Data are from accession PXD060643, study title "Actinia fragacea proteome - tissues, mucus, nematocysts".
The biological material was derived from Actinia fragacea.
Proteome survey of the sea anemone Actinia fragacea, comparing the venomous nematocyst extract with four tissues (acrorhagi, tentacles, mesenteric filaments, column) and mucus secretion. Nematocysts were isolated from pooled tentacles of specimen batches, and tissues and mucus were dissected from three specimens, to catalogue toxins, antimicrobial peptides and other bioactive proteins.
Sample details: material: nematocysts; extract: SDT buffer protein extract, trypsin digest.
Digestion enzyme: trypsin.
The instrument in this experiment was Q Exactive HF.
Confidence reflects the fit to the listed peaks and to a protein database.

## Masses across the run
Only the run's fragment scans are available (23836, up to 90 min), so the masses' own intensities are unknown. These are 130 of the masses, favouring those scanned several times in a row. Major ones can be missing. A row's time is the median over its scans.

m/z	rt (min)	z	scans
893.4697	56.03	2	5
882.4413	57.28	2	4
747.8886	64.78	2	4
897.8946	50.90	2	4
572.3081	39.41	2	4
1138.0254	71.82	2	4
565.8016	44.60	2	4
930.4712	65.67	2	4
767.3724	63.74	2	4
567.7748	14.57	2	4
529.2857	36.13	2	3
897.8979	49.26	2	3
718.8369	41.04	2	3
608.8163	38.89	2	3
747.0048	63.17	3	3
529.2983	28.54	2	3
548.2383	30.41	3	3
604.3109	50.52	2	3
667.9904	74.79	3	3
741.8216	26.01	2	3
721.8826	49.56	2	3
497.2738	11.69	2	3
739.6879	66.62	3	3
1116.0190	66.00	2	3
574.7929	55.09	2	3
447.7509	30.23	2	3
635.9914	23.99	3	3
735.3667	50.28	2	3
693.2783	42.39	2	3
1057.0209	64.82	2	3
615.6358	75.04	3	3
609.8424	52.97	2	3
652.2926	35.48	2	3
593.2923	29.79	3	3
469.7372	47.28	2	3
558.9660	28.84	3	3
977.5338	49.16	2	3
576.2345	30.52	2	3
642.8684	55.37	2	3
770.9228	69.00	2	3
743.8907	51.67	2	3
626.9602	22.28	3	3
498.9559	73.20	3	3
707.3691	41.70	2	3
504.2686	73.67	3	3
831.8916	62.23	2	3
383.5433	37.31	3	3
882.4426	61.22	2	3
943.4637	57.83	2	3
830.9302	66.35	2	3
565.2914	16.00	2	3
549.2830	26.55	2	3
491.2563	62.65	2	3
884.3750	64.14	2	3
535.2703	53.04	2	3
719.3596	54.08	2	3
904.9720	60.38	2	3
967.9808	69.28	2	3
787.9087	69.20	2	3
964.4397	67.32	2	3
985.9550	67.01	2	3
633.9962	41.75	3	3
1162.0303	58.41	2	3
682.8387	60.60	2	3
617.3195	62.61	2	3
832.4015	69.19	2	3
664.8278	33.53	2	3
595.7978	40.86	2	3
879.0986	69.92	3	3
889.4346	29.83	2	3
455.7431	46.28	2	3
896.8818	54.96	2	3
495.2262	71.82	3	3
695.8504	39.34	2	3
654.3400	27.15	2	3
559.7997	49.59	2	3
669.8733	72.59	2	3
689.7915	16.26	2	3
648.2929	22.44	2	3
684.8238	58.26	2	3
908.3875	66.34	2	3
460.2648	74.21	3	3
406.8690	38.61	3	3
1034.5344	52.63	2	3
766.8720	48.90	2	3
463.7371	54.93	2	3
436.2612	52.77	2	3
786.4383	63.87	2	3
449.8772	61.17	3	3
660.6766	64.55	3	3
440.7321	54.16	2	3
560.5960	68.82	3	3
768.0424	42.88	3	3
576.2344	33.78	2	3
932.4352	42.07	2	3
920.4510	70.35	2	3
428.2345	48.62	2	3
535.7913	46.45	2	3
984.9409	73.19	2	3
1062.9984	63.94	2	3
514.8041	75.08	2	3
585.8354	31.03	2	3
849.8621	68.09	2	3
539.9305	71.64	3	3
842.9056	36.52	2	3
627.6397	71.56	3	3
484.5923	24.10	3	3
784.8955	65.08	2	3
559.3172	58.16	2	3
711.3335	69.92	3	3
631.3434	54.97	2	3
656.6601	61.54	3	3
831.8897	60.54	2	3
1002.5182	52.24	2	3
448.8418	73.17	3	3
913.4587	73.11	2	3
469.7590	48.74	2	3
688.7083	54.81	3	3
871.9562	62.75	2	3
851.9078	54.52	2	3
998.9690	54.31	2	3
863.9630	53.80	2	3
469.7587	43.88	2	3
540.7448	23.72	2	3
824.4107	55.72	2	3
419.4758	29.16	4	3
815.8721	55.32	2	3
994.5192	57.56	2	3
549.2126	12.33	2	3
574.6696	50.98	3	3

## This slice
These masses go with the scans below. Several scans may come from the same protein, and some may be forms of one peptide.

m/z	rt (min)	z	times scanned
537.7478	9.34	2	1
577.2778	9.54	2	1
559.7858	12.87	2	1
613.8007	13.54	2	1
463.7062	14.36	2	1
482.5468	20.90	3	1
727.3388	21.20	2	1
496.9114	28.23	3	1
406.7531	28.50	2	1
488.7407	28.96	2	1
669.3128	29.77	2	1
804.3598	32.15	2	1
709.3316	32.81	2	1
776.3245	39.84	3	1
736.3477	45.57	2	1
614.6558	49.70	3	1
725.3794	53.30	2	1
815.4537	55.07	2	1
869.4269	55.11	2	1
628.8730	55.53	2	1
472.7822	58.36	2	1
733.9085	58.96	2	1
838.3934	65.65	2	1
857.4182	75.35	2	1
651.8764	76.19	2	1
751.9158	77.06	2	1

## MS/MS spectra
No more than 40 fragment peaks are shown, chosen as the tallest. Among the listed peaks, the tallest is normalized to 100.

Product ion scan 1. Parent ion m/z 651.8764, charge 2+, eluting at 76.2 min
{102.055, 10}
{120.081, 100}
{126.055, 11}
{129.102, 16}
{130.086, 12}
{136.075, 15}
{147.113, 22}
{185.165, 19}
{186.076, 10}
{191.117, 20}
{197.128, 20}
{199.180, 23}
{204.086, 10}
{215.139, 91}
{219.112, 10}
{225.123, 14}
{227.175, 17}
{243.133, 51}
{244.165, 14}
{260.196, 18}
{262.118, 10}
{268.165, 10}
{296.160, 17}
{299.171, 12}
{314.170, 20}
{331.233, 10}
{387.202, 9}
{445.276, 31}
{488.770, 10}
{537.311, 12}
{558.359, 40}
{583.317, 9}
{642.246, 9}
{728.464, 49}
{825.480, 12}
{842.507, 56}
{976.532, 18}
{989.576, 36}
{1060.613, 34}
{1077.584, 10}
Annotated peaks:
m/z 102.055: a1
m/z 120.081: Imm-F
m/z 129.102: y1-H2O
m/z 130.086: y1-NH3
m/z 147.113: y1
m/z 191.117: internal AF-CO
m/z 199.180: internal II-CO
m/z 215.139: a2
m/z 219.112: internal AF
m/z 225.123: b2-H2O
m/z 227.175: internal II
m/z 243.133: b2
m/z 260.196: y2
m/z 262.118: internal FN
m/z 296.160: b3-H2O
m/z 299.171: internal INA
m/z 314.170: b3
m/z 331.233: y3
m/z 445.276: y4
m/z 558.359: y5
m/z 728.464: y7
m/z 825.480: y8-NH3
m/z 842.507: y8
m/z 989.576: y9
m/z 1060.613: y10
Proposed sequence: ELAFNGIINAIK, probability 99%
Source protein: Uncharacterized protein LOC116296163 isoform X1 (LOC116296163, A0A6P8I4Z4, Actinia tenebrosa)

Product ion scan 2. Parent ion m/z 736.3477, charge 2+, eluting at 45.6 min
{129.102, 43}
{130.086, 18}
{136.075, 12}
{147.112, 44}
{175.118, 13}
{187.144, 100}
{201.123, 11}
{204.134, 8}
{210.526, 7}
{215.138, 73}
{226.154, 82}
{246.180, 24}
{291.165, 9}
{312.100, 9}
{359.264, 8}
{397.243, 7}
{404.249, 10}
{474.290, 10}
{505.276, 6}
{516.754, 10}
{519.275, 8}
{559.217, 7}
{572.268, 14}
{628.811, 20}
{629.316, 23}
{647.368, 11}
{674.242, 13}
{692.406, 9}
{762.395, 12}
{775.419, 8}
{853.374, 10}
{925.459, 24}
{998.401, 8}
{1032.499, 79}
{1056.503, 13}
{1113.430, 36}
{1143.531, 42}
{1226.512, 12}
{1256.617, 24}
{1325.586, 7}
Annotated peaks:
m/z 129.102: y1-H2O
m/z 130.086: y1-NH3
m/z 147.112: y1
m/z 246.180: y2
m/z 312.100: b3
m/z 359.264: y3
m/z 474.290: y4
m/z 516.754: y9++
m/z 559.217: internal PC[+57.0215]SVD
m/z 674.242: internal PC[+57.0215]SVDD
m/z 775.419: y7
m/z 998.401: b9
m/z 1032.499: y9
m/z 1113.430: b10
m/z 1226.512: b11
m/z 1325.586: b12
Proposed sequence: C[+39.9949]APKPC[+57.0215]SVDDIVK, probability 75%
Source protein: Uncharacterized protein LOC116296163 isoform X1 (LOC116296163, A0A6P8I4Z4, Actinia tenebrosa), if the peptide is right

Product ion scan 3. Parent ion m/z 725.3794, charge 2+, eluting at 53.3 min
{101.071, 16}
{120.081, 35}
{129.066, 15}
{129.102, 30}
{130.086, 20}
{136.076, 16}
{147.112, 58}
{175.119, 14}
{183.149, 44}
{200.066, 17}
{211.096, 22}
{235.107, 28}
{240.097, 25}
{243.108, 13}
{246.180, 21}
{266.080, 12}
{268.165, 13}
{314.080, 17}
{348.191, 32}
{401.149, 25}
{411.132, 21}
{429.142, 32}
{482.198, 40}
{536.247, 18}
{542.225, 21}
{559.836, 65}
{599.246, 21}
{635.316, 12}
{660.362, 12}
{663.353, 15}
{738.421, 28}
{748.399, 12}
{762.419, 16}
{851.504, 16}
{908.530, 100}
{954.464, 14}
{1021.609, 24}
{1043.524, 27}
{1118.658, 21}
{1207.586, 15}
Annotated peaks:
m/z 101.071: Imm-Q
m/z 129.102: y1-H2O
m/z 130.086: y1-NH3
m/z 147.112: y1
m/z 243.108: internal QN
m/z 246.180: y2
m/z 268.165: internal PLG
m/z 314.080: b3-H2O
m/z 401.149: a4
m/z 411.132: b4-H2O
m/z 429.142: b4
m/z 542.225: b5
m/z 559.836: y10++
m/z 599.246: b6
m/z 738.421: y6
m/z 851.504: y7
m/z 908.530: y8
m/z 1021.609: y9
m/z 1118.658: y10
Proposed sequence: C[+39.9949]TSPLGLQNHLVK, probability 70%
Source protein: Uncharacterized protein LOC116298543 (LOC116298543, A0A6P8ICS9, Actinia tenebrosa), if the peptide is right

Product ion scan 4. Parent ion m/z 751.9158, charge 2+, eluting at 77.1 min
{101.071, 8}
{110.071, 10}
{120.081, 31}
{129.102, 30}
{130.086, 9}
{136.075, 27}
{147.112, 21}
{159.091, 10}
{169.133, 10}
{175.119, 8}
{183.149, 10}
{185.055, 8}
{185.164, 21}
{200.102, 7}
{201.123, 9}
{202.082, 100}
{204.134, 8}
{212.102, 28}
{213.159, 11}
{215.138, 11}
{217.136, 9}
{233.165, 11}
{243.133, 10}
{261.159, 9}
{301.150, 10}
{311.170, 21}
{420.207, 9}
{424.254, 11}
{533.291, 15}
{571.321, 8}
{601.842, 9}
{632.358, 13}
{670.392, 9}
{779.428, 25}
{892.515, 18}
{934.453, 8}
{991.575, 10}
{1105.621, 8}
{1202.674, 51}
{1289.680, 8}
Annotated peaks:
m/z 120.081: Imm-F
m/z 129.102: y1-H2O
m/z 130.086: y1-NH3
m/z 147.112: y1
m/z 185.055: b2-NH3
m/z 185.164: internal VL-CO
m/z 202.082: b2
m/z 204.134: y2
m/z 212.102: internal PN
m/z 213.159: internal VL
m/z 215.138: internal LT
m/z 233.165: internal LF-CO
m/z 261.159: internal LF
m/z 301.150: b3
m/z 311.170: internal NVP
m/z 420.207: y4
m/z 424.254: internal PNVL
m/z 533.291: y5
m/z 571.321: internal PNVLF
m/z 601.842: y11++
m/z 632.358: y6
m/z 670.392: internal PNVLFV
m/z 779.428: y7
m/z 892.515: y8
m/z 991.575: y9
m/z 1105.621: y10
m/z 1202.674: y11
Proposed sequence: SNVPNVLFVLTDGK, probability 99%
Source protein: Uncharacterized protein LOC116298543 (LOC116298543, A0A6P8ICS9, Actinia tenebrosa)

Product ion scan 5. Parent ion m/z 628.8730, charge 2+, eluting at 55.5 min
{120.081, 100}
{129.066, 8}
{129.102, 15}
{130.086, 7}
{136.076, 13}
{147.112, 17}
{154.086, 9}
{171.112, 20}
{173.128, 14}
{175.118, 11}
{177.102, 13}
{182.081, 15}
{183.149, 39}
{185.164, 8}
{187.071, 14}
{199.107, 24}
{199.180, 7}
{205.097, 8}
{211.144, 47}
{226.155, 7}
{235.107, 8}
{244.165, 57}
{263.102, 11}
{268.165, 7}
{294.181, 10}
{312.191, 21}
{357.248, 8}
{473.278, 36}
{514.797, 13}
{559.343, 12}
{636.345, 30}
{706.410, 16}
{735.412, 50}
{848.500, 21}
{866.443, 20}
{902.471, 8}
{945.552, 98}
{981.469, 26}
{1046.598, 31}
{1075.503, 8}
Annotated peaks:
m/z 136.076: Imm-Y
m/z 171.112: internal VA
m/z 175.118: y1
m/z 183.149: a2
m/z 199.107: internal PT
m/z 211.144: b2
m/z 294.181: b3-H2O
m/z 312.191: b3
m/z 473.278: y8++
m/z 514.797: y9-H2O++
m/z 636.345: y5
m/z 735.412: y6
m/z 848.500: y7
m/z 945.552: y8
m/z 1046.598: y9
Proposed sequence: LPTPIVAQYVR, probability 99%
Source protein: Uncharacterized protein LOC116298543 (LOC116298543, A0A6P8ICS9, Actinia tenebrosa)

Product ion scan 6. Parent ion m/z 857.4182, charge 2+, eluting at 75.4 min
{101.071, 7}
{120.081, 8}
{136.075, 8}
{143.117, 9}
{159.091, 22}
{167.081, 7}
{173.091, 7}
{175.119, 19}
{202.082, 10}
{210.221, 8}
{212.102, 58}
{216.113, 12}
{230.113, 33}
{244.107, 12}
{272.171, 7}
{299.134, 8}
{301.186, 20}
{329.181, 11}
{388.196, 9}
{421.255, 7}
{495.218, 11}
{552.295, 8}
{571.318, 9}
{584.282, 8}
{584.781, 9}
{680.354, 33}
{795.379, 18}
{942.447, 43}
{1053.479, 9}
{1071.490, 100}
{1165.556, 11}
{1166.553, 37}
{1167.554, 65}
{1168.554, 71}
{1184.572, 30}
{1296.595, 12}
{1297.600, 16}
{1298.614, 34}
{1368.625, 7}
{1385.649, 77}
Annotated peaks:
m/z 101.071: Imm-Q
m/z 120.081: Imm-F
m/z 175.119: y1
m/z 202.082: internal SN
m/z 212.102: b3-H2O
m/z 230.113: b3
m/z 301.186: a4
m/z 329.181: b4
m/z 421.255: y3
m/z 552.295: y4
m/z 584.282: y9-NH3++
m/z 584.781: y9-NH3++ isotope
m/z 680.354: y5
m/z 795.379: y6
m/z 942.447: y7
m/z 1053.479: y8-H2O
m/z 1071.490: y8
m/z 1166.553: y9-H2O
m/z 1167.554: y9-NH3
m/z 1168.554: y9-NH3 isotope
m/z 1184.572: y9
m/z 1298.614: y10
m/z 1368.625: y11-NH3
m/z 1385.649: y11
Proposed sequence: ASAVSNIEFDQMFVR, probability 99%
Source protein: Uncharacterized protein LOC116296163 isoform X1 (LOC116296163, A0A6P8I4Z4, Actinia tenebrosa)

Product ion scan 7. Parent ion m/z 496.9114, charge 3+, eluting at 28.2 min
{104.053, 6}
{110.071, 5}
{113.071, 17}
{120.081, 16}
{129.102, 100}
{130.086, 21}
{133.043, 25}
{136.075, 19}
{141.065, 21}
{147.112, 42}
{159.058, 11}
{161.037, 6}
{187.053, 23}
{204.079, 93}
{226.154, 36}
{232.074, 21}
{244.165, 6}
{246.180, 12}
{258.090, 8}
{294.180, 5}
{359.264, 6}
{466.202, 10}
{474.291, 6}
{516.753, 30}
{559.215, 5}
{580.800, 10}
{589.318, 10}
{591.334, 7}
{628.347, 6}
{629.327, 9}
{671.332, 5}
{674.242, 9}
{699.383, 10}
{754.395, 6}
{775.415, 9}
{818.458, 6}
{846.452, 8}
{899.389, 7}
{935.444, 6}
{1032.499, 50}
Annotated peaks:
m/z 129.102: y1-H2O
m/z 130.086: y1-NH3
m/z 133.043: a1
m/z 147.112: y1
m/z 204.079: a2
m/z 226.154: internal PK
m/z 232.074: b2
m/z 246.180: y2
m/z 258.090: internal PC[+57.0215]
m/z 359.264: y3
m/z 474.291: y4
m/z 516.753: y9++
m/z 559.215: internal PC[+57.0215]SVD
m/z 580.800: y10++
m/z 589.318: y5
m/z 629.327: y11++
m/z 674.242: internal PC[+57.0215]SVDD
m/z 775.415: y7
m/z 935.444: y8
m/z 1032.499: y9
Proposed sequence: C[+57.0215]APKPC[+57.0215]SVDDIVK, probability 99%
Source protein: Uncharacterized protein LOC116296163 isoform X1 (LOC116296163, A0A6P8I4Z4, Actinia tenebrosa)

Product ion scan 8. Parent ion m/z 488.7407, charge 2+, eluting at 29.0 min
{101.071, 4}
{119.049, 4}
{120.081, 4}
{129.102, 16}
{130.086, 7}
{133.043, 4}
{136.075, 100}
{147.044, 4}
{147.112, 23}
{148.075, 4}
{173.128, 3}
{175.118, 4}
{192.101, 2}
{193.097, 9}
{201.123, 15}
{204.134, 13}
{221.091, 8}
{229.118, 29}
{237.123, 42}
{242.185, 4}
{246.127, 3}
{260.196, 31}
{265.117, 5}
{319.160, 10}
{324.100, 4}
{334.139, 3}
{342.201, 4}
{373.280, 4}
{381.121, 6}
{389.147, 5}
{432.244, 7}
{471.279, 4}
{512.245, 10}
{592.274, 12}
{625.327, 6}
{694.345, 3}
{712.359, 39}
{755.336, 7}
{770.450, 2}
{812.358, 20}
Annotated peaks:
m/z 136.075: Imm-Y
m/z 175.118: y1
m/z 334.139: b3-H2O
m/z 512.245: y4
m/z 625.327: y5
Proposed sequence: SYTLSYSR, probability 90%
Source protein: Uncharacterized protein LOC116298543 (LOC116298543, A0A6P8ICS9, Actinia tenebrosa)

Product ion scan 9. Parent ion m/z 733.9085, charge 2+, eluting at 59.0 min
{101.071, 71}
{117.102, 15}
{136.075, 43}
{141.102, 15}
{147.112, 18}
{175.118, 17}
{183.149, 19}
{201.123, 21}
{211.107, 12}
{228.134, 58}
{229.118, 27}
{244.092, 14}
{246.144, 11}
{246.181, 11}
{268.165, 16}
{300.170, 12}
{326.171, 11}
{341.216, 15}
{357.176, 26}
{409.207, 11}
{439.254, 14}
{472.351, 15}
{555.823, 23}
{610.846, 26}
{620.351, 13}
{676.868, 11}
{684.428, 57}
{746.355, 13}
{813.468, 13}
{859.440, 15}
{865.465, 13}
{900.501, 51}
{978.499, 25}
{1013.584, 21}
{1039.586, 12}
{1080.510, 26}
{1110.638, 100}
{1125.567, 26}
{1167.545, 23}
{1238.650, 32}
Annotated peaks:
m/z 101.071: Imm-Q
m/z 147.112: y1
m/z 201.123: a2
m/z 211.107: b2-H2O
m/z 229.118: b2
m/z 244.092: internal DQ
m/z 246.181: y2
m/z 326.171: internal PDL
m/z 357.176: b3
m/z 439.254: internal PDLL
m/z 472.351: y4
m/z 555.823: y10++
m/z 610.846: y11-H2O++
m/z 684.428: y6
m/z 813.468: y7
m/z 900.501: y8
m/z 1013.584: y9
m/z 1110.638: y10
Proposed sequence: LDQPLSEPDLLVK, probability 99%
Source protein: Glycine cleavage system P protein (LOC116297113, A0A6P8I0T1, Actinia tenebrosa)

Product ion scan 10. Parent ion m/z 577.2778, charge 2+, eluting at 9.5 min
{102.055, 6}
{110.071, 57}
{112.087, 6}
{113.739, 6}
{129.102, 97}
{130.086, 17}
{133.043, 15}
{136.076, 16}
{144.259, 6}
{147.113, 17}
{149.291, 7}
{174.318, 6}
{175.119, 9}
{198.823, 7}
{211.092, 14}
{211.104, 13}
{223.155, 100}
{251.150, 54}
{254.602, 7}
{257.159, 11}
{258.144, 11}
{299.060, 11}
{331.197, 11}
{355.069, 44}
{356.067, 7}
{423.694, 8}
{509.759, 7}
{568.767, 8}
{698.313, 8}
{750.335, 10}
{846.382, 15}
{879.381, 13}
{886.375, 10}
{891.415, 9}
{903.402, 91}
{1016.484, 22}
Annotated peaks:
m/z 102.055: Imm-E
m/z 110.071: Imm-H
m/z 129.102: y1-H2O
m/z 130.086: y1-NH3
m/z 147.113: y1
m/z 223.155: a2
m/z 251.150: b2
m/z 257.159: y2-H2O
m/z 258.144: y2-NH3
m/z 423.694: y7++
m/z 568.767: parent-NH3++
m/z 750.335: b7
m/z 846.382: y7
m/z 879.381: b8
m/z 886.375: y8-NH3
m/z 903.402: y8
m/z 1016.484: y9
Proposed sequence: HIGPSEEEQK, probability 99%
Source protein: Glycine cleavage system P protein (LOC116297113, A0A6P8I0T1, Actinia tenebrosa)

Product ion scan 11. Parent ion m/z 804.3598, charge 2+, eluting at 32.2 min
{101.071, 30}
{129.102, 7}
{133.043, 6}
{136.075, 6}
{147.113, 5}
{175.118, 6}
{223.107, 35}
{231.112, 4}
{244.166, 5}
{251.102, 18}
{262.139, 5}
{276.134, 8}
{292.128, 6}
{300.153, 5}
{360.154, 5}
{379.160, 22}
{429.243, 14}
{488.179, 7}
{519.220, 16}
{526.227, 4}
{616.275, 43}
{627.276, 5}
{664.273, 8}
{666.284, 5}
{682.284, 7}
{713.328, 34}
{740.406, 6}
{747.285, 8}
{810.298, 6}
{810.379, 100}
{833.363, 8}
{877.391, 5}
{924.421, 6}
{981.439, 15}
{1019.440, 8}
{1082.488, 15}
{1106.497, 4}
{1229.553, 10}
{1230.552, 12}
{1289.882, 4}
Annotated peaks:
m/z 101.071: Imm-Q
m/z 129.102: y1-H2O
m/z 133.043: Imm-C(cam)
m/z 136.075: Imm-Y
m/z 147.113: y1
m/z 223.107: a2
m/z 251.102: b2
m/z 262.139: y2
m/z 276.134: internal QF
m/z 292.128: internal YQ
m/z 379.160: b3
m/z 519.220: y4
m/z 526.227: b4
m/z 616.275: y5
m/z 627.276: b5
m/z 664.273: internal PPPPC[+57.0215]D
m/z 666.284: b6-H2O
m/z 713.328: y6
m/z 810.379: y7
m/z 924.421: y8
m/z 981.439: y9
m/z 1082.488: y10
m/z 1229.553: y11
m/z 1230.552: y11 isotope
Proposed sequence: SYQFTGNPPPPC[+57.0215]DK, probability 99%
Source protein: Uncharacterized protein LOC116298543 (LOC116298543, A0A6P8ICS9, Actinia tenebrosa)

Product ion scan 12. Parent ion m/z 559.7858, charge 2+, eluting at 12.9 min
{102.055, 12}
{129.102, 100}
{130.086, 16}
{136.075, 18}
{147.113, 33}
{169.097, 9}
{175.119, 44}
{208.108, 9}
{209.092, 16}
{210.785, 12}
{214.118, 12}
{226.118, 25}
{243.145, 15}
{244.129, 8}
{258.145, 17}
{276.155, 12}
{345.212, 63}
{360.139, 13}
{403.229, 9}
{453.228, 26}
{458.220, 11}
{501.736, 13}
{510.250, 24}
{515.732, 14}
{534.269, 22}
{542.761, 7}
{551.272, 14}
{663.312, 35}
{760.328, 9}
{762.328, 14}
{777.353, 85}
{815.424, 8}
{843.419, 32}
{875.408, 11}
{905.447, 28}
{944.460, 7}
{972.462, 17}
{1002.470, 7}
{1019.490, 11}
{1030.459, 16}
Annotated peaks:
m/z 102.055: Imm-E
m/z 175.119: y1
m/z 214.118: b2
m/z 243.145: internal NK
m/z 403.229: y3
m/z 453.228: y7++
m/z 501.736: y8-NH3++
m/z 510.250: y8++
m/z 534.269: y4
m/z 551.272: parent-NH3++
m/z 663.312: y5
m/z 760.328: y6-NH3
m/z 777.353: y6
m/z 905.447: y7
m/z 1002.470: y8-NH3
m/z 1019.490: y8
Proposed sequence: VNKNEMIDR, probability 99%
Source protein: Uncharacterized protein LOC116296163 isoform X1 (LOC116296163, A0A6P8I4Z4, Actinia tenebrosa)

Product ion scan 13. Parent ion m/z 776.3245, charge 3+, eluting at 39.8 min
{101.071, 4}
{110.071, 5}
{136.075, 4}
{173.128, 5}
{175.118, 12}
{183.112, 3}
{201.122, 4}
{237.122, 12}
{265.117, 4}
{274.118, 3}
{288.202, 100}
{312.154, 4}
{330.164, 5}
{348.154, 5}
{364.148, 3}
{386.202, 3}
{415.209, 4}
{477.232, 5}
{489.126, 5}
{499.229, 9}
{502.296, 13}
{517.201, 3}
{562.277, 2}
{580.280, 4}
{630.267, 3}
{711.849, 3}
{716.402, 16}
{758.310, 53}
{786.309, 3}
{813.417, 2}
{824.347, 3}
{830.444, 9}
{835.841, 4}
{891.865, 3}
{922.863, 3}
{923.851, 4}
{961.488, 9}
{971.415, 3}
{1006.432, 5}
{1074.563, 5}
Annotated peaks:
m/z 101.071: Imm-Q
m/z 110.071: Imm-H
m/z 136.075: Imm-Y
m/z 175.118: y1
m/z 237.122: a2
m/z 265.117: b2
m/z 348.154: y6++
m/z 580.280: y5
m/z 786.309: y14++
m/z 824.347: y7
m/z 922.863: y16-H2O++
m/z 971.415: y8
Proposed sequence: TYTVQYSM[+15.9949]DGGHFEDYQGGR, probability 90%
Source protein: Uncharacterized protein LOC116298543 (LOC116298543, A0A6P8ICS9, Actinia tenebrosa)

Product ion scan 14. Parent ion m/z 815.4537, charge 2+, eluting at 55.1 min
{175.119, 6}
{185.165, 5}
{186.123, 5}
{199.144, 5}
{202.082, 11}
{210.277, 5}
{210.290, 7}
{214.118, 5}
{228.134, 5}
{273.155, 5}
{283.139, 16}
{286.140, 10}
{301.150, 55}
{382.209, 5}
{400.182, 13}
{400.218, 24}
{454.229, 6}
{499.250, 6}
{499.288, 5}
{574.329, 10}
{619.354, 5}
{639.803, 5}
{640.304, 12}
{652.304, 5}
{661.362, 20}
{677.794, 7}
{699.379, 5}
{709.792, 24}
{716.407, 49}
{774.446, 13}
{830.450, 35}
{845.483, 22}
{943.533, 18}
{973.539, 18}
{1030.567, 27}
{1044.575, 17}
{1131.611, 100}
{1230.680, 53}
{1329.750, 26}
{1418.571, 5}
Annotated peaks:
m/z 175.119: y1
m/z 199.144: internal VV
m/z 202.082: b2
m/z 228.134: internal IN
m/z 273.155: a3
m/z 283.139: b3-H2O
m/z 301.150: b3
m/z 382.209: b4-H2O
m/z 400.218: b4
m/z 499.288: b5
m/z 619.354: y5
m/z 699.379: y6-NH3
m/z 716.407: y6
m/z 830.450: y7
m/z 943.533: y8
m/z 1030.567: y9
m/z 1131.611: y10
m/z 1230.680: y11
m/z 1329.750: y12
Proposed sequence: NSVVVTSINPPIYAR, probability 99%
Source protein: Uncharacterized protein LOC116298543 (LOC116298543, A0A6P8ICS9, Actinia tenebrosa)

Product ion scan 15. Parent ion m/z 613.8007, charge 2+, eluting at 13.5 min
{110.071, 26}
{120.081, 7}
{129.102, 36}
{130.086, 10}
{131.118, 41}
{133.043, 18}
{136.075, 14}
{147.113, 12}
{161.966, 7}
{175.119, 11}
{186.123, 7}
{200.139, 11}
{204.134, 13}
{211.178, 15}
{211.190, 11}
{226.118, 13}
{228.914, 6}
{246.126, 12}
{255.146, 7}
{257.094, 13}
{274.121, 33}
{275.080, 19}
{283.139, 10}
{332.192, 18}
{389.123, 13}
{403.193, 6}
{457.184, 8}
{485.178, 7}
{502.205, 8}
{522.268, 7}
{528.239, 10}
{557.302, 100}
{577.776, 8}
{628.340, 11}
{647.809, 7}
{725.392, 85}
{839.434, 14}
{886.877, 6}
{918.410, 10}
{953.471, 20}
Annotated peaks:
m/z 129.102: y1-H2O
m/z 130.086: y1-NH3
m/z 133.043: Imm-C(cam)
m/z 147.113: y1
m/z 186.123: y2-H2O
m/z 204.134: y2
m/z 226.118: internal PQ
m/z 246.126: a2
m/z 274.121: b2
m/z 275.080: internal C[+57.0215]N
m/z 283.139: internal NPA
m/z 332.192: y4
m/z 389.123: internal C[+57.0215]NN
m/z 485.178: b4-NH3
m/z 502.205: b4
m/z 522.268: internal PAPQGA
m/z 557.302: y6
m/z 628.340: y7
m/z 725.392: y8
m/z 839.434: y9
m/z 953.471: y10
Proposed sequence: LC[+57.0215]NNPAPQGAGK, probability 99%
Source protein: Uncharacterized protein LOC116298543 (LOC116298543, A0A6P8ICS9, Actinia tenebrosa)

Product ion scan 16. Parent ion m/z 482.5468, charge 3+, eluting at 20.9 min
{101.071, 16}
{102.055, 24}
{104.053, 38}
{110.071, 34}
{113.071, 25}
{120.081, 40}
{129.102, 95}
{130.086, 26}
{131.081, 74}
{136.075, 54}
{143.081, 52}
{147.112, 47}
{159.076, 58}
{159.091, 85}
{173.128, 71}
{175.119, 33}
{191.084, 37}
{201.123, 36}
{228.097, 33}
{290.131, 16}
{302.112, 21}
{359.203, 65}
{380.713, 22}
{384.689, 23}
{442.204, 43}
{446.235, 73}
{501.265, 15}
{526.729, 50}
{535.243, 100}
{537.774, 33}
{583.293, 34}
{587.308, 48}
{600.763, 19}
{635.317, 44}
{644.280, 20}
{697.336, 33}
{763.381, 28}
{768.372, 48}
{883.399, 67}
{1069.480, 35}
Annotated peaks:
m/z 104.053: Imm-M
m/z 110.071: Imm-H
m/z 131.081: a2
m/z 159.076: b2
m/z 159.091: Imm-W
m/z 175.119: y1
m/z 228.097: b3-H2O
m/z 302.112: internal WD
m/z 359.203: y3
m/z 384.689: y7++
m/z 442.204: y8++
m/z 446.235: y4
m/z 526.729: y9-NH3++
m/z 535.243: y9++
m/z 583.293: y5
m/z 600.763: y10++
m/z 644.280: y11++
m/z 697.336: y6
m/z 768.372: y7
m/z 883.399: y8
m/z 1069.480: y9
Proposed sequence: ASSMWDANHSPSR, probability 99%
Source protein: Uncharacterized protein LOC116298543 (LOC116298543, A0A6P8ICS9, Actinia tenebrosa) (or a close relative)

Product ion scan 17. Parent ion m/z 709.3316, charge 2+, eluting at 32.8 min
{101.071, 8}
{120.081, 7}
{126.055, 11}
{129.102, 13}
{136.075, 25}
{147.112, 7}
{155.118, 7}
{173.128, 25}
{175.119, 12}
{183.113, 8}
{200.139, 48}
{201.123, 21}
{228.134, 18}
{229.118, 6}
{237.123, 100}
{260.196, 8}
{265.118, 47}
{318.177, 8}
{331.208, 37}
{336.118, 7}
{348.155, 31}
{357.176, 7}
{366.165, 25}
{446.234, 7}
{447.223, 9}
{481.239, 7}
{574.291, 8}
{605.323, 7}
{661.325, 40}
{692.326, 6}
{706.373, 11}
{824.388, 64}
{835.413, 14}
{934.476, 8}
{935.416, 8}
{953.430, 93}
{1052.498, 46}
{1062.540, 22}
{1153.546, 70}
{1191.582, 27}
Annotated peaks:
m/z 101.071: Imm-Q
m/z 136.075: Imm-Y
m/z 173.128: internal TV-CO
m/z 175.119: y1
m/z 183.113: internal TV-H2O
m/z 201.123: internal TV
m/z 229.118: internal VE
m/z 237.123: a2
m/z 265.118: b2
m/z 331.208: y3
m/z 348.155: b3-H2O
m/z 366.165: b3
m/z 446.234: y4
m/z 447.223: b4-H2O
m/z 574.291: y5
m/z 661.325: y6
m/z 824.388: y7
m/z 935.416: y8-H2O
m/z 953.430: y8
m/z 1052.498: y9
m/z 1153.546: y10
Proposed sequence: TYTVEYSQDGVR, probability 99%
Source protein: Uncharacterized protein LOC116298543 (LOC116298543, A0A6P8ICS9, Actinia tenebrosa)

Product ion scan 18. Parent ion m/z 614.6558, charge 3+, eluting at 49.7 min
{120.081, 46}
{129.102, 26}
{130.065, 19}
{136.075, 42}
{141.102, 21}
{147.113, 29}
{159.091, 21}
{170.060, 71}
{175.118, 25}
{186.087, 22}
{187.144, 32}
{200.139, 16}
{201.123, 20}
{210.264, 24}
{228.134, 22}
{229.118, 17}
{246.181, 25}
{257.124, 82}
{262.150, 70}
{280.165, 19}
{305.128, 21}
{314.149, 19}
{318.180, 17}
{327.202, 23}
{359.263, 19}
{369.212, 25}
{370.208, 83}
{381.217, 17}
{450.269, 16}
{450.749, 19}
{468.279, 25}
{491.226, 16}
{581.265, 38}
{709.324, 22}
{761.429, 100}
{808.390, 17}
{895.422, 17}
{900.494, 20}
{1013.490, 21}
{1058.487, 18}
Annotated peaks:
m/z 136.075: Imm-Y
m/z 175.118: y1
m/z 381.217: y7++
m/z 581.265: b5
m/z 761.429: y7
Proposed sequence: DQHTVVSNSLPAAIYAR, probability 50%
Source protein: Uncharacterized protein LOC116298543 (LOC116298543, A0A6P8ICS9, Actinia tenebrosa), if the peptide is right

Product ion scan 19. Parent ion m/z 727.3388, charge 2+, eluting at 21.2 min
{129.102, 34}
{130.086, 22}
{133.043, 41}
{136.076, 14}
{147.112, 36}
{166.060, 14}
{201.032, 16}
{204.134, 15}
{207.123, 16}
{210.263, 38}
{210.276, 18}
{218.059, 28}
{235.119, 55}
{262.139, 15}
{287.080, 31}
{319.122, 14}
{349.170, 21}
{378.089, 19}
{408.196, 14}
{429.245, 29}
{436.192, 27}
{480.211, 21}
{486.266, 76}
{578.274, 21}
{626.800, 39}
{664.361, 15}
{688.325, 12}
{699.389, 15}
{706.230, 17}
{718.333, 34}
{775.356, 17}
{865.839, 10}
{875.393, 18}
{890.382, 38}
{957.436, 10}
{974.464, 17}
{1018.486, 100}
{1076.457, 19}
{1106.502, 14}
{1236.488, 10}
Annotated peaks:
m/z 129.102: y1-H2O
m/z 130.086: y1-NH3
m/z 147.112: y1
m/z 262.139: y2
m/z 349.170: y3
m/z 408.196: a4
m/z 436.192: b4
m/z 480.211: y4
m/z 578.274: y10++
m/z 626.800: y11++
m/z 718.333: parent-H2O++
m/z 775.356: y7-H2O
m/z 875.393: b8
m/z 957.436: b9-NH3
m/z 974.464: b9
m/z 1018.486: y9
Proposed sequence: NSPHPQDVVMSDK, probability 99%
Source protein: Glycine cleavage system P protein (LOC116297113, A0A6P8I0T1, Actinia tenebrosa)

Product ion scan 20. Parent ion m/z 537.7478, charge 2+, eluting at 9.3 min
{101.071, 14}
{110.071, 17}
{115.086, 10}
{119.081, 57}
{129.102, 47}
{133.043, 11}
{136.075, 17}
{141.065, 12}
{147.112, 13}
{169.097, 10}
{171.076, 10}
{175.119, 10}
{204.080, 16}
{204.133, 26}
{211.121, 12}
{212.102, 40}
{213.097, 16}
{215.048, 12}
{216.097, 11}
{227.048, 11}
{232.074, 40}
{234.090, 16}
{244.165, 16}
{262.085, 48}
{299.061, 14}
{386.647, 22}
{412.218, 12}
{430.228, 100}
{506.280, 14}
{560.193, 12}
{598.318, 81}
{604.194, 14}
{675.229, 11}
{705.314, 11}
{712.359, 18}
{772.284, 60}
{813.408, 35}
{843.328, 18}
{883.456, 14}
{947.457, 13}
Annotated peaks:
m/z 129.102: y1-H2O
m/z 133.043: Imm-C(cam)
m/z 147.112: y1
m/z 204.133: y2
m/z 234.090: a2
m/z 262.085: b2
m/z 412.218: y4-H2O
m/z 430.228: y4
m/z 598.318: y6
m/z 712.359: y7
m/z 813.408: y8
Proposed sequence: TC[+57.0215]TNPAPEGK, probability 99%
Source protein: Uncharacterized protein LOC116298543 (LOC116298543, A0A6P8ICS9, Actinia tenebrosa)

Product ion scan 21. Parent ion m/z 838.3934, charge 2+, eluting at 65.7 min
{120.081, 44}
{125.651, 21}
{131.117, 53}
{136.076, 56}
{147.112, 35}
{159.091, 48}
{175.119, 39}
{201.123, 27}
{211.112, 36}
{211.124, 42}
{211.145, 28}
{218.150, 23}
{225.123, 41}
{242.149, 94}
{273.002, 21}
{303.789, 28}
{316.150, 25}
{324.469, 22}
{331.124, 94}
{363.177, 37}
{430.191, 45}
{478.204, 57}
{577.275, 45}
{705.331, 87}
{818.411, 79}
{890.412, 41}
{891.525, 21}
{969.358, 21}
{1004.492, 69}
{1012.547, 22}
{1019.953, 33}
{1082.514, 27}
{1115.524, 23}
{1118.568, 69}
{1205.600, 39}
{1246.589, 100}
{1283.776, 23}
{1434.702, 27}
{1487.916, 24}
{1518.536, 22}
Annotated peaks:
m/z 159.091: Imm-W
m/z 175.119: y1
m/z 242.149: internal IQ
m/z 331.124: b3
m/z 363.177: y3
m/z 430.191: b4
m/z 478.204: y4
m/z 577.275: y5
m/z 705.331: y6
m/z 818.411: y7
m/z 1004.492: y8
m/z 1115.524: y9-NH3
m/z 1246.589: y10
Proposed sequence: TNDVNQWIQVDMGR, probability 99%
Source protein: Uncharacterized protein LOC116298543 (LOC116298543, A0A6P8ICS9, Actinia tenebrosa)

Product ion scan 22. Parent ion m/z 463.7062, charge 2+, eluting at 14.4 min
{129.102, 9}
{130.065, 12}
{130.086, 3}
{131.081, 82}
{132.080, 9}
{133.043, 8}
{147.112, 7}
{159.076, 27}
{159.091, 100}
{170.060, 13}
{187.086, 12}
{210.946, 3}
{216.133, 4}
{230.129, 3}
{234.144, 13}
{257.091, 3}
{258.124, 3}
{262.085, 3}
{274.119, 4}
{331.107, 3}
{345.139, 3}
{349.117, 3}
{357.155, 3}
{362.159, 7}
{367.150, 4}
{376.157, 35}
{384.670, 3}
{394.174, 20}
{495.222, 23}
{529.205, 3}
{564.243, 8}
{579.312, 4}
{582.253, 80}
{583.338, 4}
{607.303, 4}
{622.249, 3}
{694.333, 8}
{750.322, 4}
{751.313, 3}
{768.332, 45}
Annotated peaks:
m/z 129.102: y1-H2O
m/z 130.086: y1-NH3
m/z 131.081: a2
m/z 133.043: Imm-C(cam)
m/z 147.112: y1
m/z 159.076: b2
m/z 159.091: Imm-W
m/z 216.133: y2-H2O
m/z 230.129: internal AW-CO
m/z 234.144: y2
m/z 258.124: internal AW
m/z 262.085: internal TC[+57.0215]
m/z 274.119: internal WS
m/z 331.107: internal STC[+57.0215]-H2O
m/z 349.117: internal STC[+57.0215]
m/z 376.157: y6-NH3++
m/z 384.670: y6++
m/z 394.174: y3
m/z 495.222: y4
m/z 564.243: y5-H2O
m/z 582.253: y5
m/z 750.322: y6-H2O
m/z 751.313: y6-NH3
m/z 768.332: y6
Proposed sequence: SAWSTC[+57.0215]SK, probability 99%
Source protein: Uncharacterized protein LOC116296163 isoform X1 (LOC116296163, A0A6P8I4Z4, Actinia tenebrosa)

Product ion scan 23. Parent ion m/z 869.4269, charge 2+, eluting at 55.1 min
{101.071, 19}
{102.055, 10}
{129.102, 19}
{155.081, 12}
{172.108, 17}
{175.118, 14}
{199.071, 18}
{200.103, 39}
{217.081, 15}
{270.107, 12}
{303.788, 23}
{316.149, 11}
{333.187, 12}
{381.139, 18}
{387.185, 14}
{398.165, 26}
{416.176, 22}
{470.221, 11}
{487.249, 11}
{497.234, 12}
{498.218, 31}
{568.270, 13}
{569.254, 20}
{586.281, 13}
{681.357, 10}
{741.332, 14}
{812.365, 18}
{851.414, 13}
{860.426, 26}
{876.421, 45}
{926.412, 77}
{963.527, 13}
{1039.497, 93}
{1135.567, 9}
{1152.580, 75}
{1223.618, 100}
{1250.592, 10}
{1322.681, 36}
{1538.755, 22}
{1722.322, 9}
Annotated peaks:
m/z 101.071: a1
m/z 102.055: Imm-E
m/z 172.108: a2
m/z 175.118: y1
m/z 199.071: internal SE-H2O
m/z 200.103: b2
m/z 217.081: internal SE
m/z 270.107: b3-NH3
m/z 316.149: internal SEV
m/z 333.187: y3
m/z 387.185: internal ASEV
m/z 398.165: b4-H2O
m/z 416.176: b4
m/z 497.234: b5-H2O
m/z 498.218: b5-NH3
m/z 568.270: b6-H2O
m/z 569.254: b6-NH3
m/z 586.281: b6
m/z 681.357: b7-H2O
m/z 741.332: y6
m/z 812.365: y7
m/z 860.426: parent-H2O++
m/z 926.412: y8
m/z 1039.497: y9
m/z 1152.580: y10
m/z 1223.618: y11
m/z 1322.681: y12
m/z 1538.755: y14
Proposed sequence: QASEVAILNANYMASR, probability 90%
Source protein: Glycine cleavage system P protein (LOC116297113, A0A6P8I0T1, Actinia tenebrosa)

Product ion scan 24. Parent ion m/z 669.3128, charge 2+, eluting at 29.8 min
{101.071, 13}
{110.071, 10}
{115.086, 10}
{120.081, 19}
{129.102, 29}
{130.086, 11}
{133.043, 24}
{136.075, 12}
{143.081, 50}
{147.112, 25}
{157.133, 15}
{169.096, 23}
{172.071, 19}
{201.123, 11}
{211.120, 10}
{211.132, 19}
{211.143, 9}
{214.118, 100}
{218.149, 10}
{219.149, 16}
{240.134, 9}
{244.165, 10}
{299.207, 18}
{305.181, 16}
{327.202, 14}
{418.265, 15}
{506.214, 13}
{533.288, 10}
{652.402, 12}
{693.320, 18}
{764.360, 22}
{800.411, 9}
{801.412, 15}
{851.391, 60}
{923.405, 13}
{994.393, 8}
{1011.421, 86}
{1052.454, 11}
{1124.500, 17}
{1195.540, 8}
Annotated peaks:
m/z 115.086: a2
m/z 129.102: y1-H2O
m/z 130.086: y1-NH3
m/z 133.043: Imm-C(cam)
m/z 143.081: b2
m/z 147.112: y1
m/z 201.123: y2-NH3
m/z 214.118: b3
m/z 218.149: y2
m/z 299.207: a4
m/z 305.181: y3
m/z 327.202: b4
m/z 418.265: y4
m/z 506.214: y9++
m/z 533.288: y5
m/z 693.320: y6
m/z 764.360: y7
m/z 851.391: y8
m/z 994.393: y9-NH3
m/z 1011.421: y9
m/z 1124.500: y10
m/z 1195.540: y11
Proposed sequence: AAALC[+57.0215]SAC[+57.0215]DLSAK, probability 99%
Source protein: Trafficking protein particle complex subunit 11-like (LOC116296870, A0A6P8I718, Actinia tenebrosa)

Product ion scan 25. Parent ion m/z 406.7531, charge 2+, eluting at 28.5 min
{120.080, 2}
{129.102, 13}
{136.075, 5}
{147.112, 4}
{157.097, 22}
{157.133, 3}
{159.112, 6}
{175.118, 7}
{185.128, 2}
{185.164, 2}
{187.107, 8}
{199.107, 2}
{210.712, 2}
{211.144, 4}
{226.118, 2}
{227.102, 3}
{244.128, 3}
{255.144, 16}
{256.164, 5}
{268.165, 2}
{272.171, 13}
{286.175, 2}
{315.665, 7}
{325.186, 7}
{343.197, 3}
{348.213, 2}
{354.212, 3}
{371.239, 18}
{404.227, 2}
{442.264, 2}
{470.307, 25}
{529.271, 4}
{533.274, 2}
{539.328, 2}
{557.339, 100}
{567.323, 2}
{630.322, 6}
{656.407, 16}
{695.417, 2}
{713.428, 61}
Annotated peaks:
m/z 129.102: a2
m/z 157.097: b2
m/z 159.112: internal VS-CO
m/z 175.118: y1
m/z 187.107: internal VS
m/z 226.118: internal GVS-H2O
m/z 244.128: internal GVS
m/z 255.144: y2-NH3
m/z 256.164: b3
m/z 268.165: internal VSV-H2O
m/z 272.171: y2
m/z 286.175: internal VSV
m/z 325.186: b4-H2O
m/z 343.197: b4
m/z 348.213: y7-H2O++
m/z 354.212: y3-NH3
m/z 371.239: y3
m/z 442.264: b5
m/z 470.307: y4
m/z 539.328: y5-H2O
m/z 557.339: y5
m/z 656.407: y6
m/z 695.417: y7-H2O
m/z 713.428: y7
Proposed sequence: VGVSVVPR, probability 99%
Source protein: Uncharacterized protein LOC116296163 isoform X1 (LOC116296163, A0A6P8I4Z4, Actinia tenebrosa)

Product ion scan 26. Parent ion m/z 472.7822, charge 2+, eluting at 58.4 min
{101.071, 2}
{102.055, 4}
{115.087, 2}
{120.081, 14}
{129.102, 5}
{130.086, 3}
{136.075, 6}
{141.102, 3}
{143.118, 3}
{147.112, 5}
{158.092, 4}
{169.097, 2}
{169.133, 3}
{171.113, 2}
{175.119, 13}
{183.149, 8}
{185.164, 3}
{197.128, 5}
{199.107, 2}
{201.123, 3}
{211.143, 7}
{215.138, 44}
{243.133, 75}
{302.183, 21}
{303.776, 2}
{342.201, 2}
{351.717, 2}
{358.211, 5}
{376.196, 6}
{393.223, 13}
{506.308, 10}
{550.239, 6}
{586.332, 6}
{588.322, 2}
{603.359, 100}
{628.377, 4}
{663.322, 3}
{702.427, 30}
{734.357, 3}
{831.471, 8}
Annotated peaks:
m/z 102.055: Imm-E
m/z 120.081: Imm-F
m/z 158.092: y1-NH3
m/z 169.133: internal VP-CO
m/z 175.119: y1
m/z 183.149: internal PI-CO
m/z 197.128: internal VP
m/z 211.143: internal PI
m/z 215.138: a2
m/z 243.133: b2
m/z 302.183: y5++
m/z 342.201: b3
m/z 351.717: y6++
m/z 358.211: internal PIF
m/z 376.196: y3-NH3
m/z 393.223: y3
m/z 506.308: y4
m/z 586.332: y5-NH3
m/z 603.359: y5
m/z 702.427: y6
m/z 831.471: y7
Proposed sequence: LEVPIFAR, probability 99%
Source protein: Uncharacterized protein LOC116298543 (LOC116298543, A0A6P8ICS9, Actinia tenebrosa)

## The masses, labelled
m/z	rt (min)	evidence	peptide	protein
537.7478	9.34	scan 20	TC[+57.0215]TNPAPEGK	Uncharacterized protein LOC116298543 (A0A6P8ICS9)
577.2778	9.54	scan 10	HIGPSEEEQK	Glycine cleavage system P protein (A0A6P8I0T1)
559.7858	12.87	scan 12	VNKNEMIDR	Uncharacterized protein LOC116296163 isoform X1 (A0A6P8I4Z4)
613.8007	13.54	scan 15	LC[+57.0215]NNPAPQGAGK	Uncharacterized protein LOC116298543 (A0A6P8ICS9)
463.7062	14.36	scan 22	SAWSTC[+57.0215]SK	Uncharacterized protein LOC116296163 isoform X1 (A0A6P8I4Z4)
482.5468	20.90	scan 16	ASSMWDANHSPSR	Uncharacterized protein LOC116298543 (A0A6P8ICS9) (or a close relative)
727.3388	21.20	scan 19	NSPHPQDVVMSDK	Glycine cleavage system P protein (A0A6P8I0T1)
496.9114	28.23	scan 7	C[+57.0215]APKPC[+57.0215]SVDDIVK	Uncharacterized protein LOC116296163 isoform X1 (A0A6P8I4Z4)
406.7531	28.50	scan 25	VGVSVVPR	Uncharacterized protein LOC116296163 isoform X1 (A0A6P8I4Z4)
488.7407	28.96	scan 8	SYTLSYSR	Uncharacterized protein LOC116298543 (A0A6P8ICS9)
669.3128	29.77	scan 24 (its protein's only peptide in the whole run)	AAALC[+57.0215]SAC[+57.0215]DLSAK	Trafficking protein particle complex subunit 11-like (A0A6P8I718) (rests on one peptide)
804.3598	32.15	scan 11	SYQFTGNPPPPC[+57.0215]DK	Uncharacterized protein LOC116298543 (A0A6P8ICS9)
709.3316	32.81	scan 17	TYTVEYSQDGVR	Uncharacterized protein LOC116298543 (A0A6P8ICS9)
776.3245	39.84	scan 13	TYTVQYSM[+15.9949]DGGHFEDYQGGR	Uncharacterized protein LOC116298543 (A0A6P8ICS9)
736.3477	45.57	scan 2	C[+39.9949]APKPC[+57.0215]SVDDIVK (uncertain)	Uncharacterized protein LOC116296163 isoform X1 (A0A6P8I4Z4), if the peptide is right
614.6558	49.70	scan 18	DQHTVVSNSLPAAIYAR (only a guess)	Uncharacterized protein LOC116298543 (A0A6P8ICS9), if the peptide is right
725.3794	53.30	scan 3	C[+39.9949]TSPLGLQNHLVK (uncertain)	Uncharacterized protein LOC116298543 (A0A6P8ICS9), if the peptide is right
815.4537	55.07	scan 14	NSVVVTSINPPIYAR	Uncharacterized protein LOC116298543 (A0A6P8ICS9)
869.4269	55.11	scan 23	QASEVAILNANYMASR	Glycine cleavage system P protein (A0A6P8I0T1)
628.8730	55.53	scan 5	LPTPIVAQYVR	Uncharacterized protein LOC116298543 (A0A6P8ICS9)
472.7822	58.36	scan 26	LEVPIFAR	Uncharacterized protein LOC116298543 (A0A6P8ICS9)
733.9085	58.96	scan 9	LDQPLSEPDLLVK	Glycine cleavage system P protein (A0A6P8I0T1)
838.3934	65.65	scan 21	TNDVNQWIQVDMGR	Uncharacterized protein LOC116298543 (A0A6P8ICS9)
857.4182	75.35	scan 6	ASAVSNIEFDQMFVR	Uncharacterized protein LOC116296163 isoform X1 (A0A6P8I4Z4)
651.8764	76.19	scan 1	ELAFNGIINAIK	Uncharacterized protein LOC116296163 isoform X1 (A0A6P8I4Z4)
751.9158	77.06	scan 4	SNVPNVLFVLTDGK	Uncharacterized protein LOC116298543 (A0A6P8ICS9)

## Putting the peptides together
- Scans 1, 6, 7, 12, 22 and 25: 6 peptides of Uncharacterized protein LOC116296163 isoform X1 (LOC116296163, A0A6P8I4Z4, Actinia tenebrosa). These scans cover residues 178-185, 283-295, 335-343, 478-489, 682-696 and 829-836 of its 894 residues. Scan 2 may belong here too.
- Scans 4, 5, 8, 11, 13, 14, 15, 16, 17, 20, 21 and 26: 12 peptides of Uncharacterized protein LOC116298543 (LOC116298543, A0A6P8ICS9, Actinia tenebrosa). These scans cover residues 141-154, 208-217, 270-281, 627-634, 776-790, 841-853, 1667-1680, 1860-1867, 2016-2035, 2170-2181, 2208-2218 and 2354-2367 of its 2433 residues. 1 of the peptides could also come from a close relative. Scans 3 and 18 may belong here too.
- Scans 9, 10, 19 and 23: 4 peptides of Glycine cleavage system P protein (LOC116297113, A0A6P8I0T1, Actinia tenebrosa). These scans cover residues 63-72, 103-115, 836-851 and 954-966 of its 1024 residues.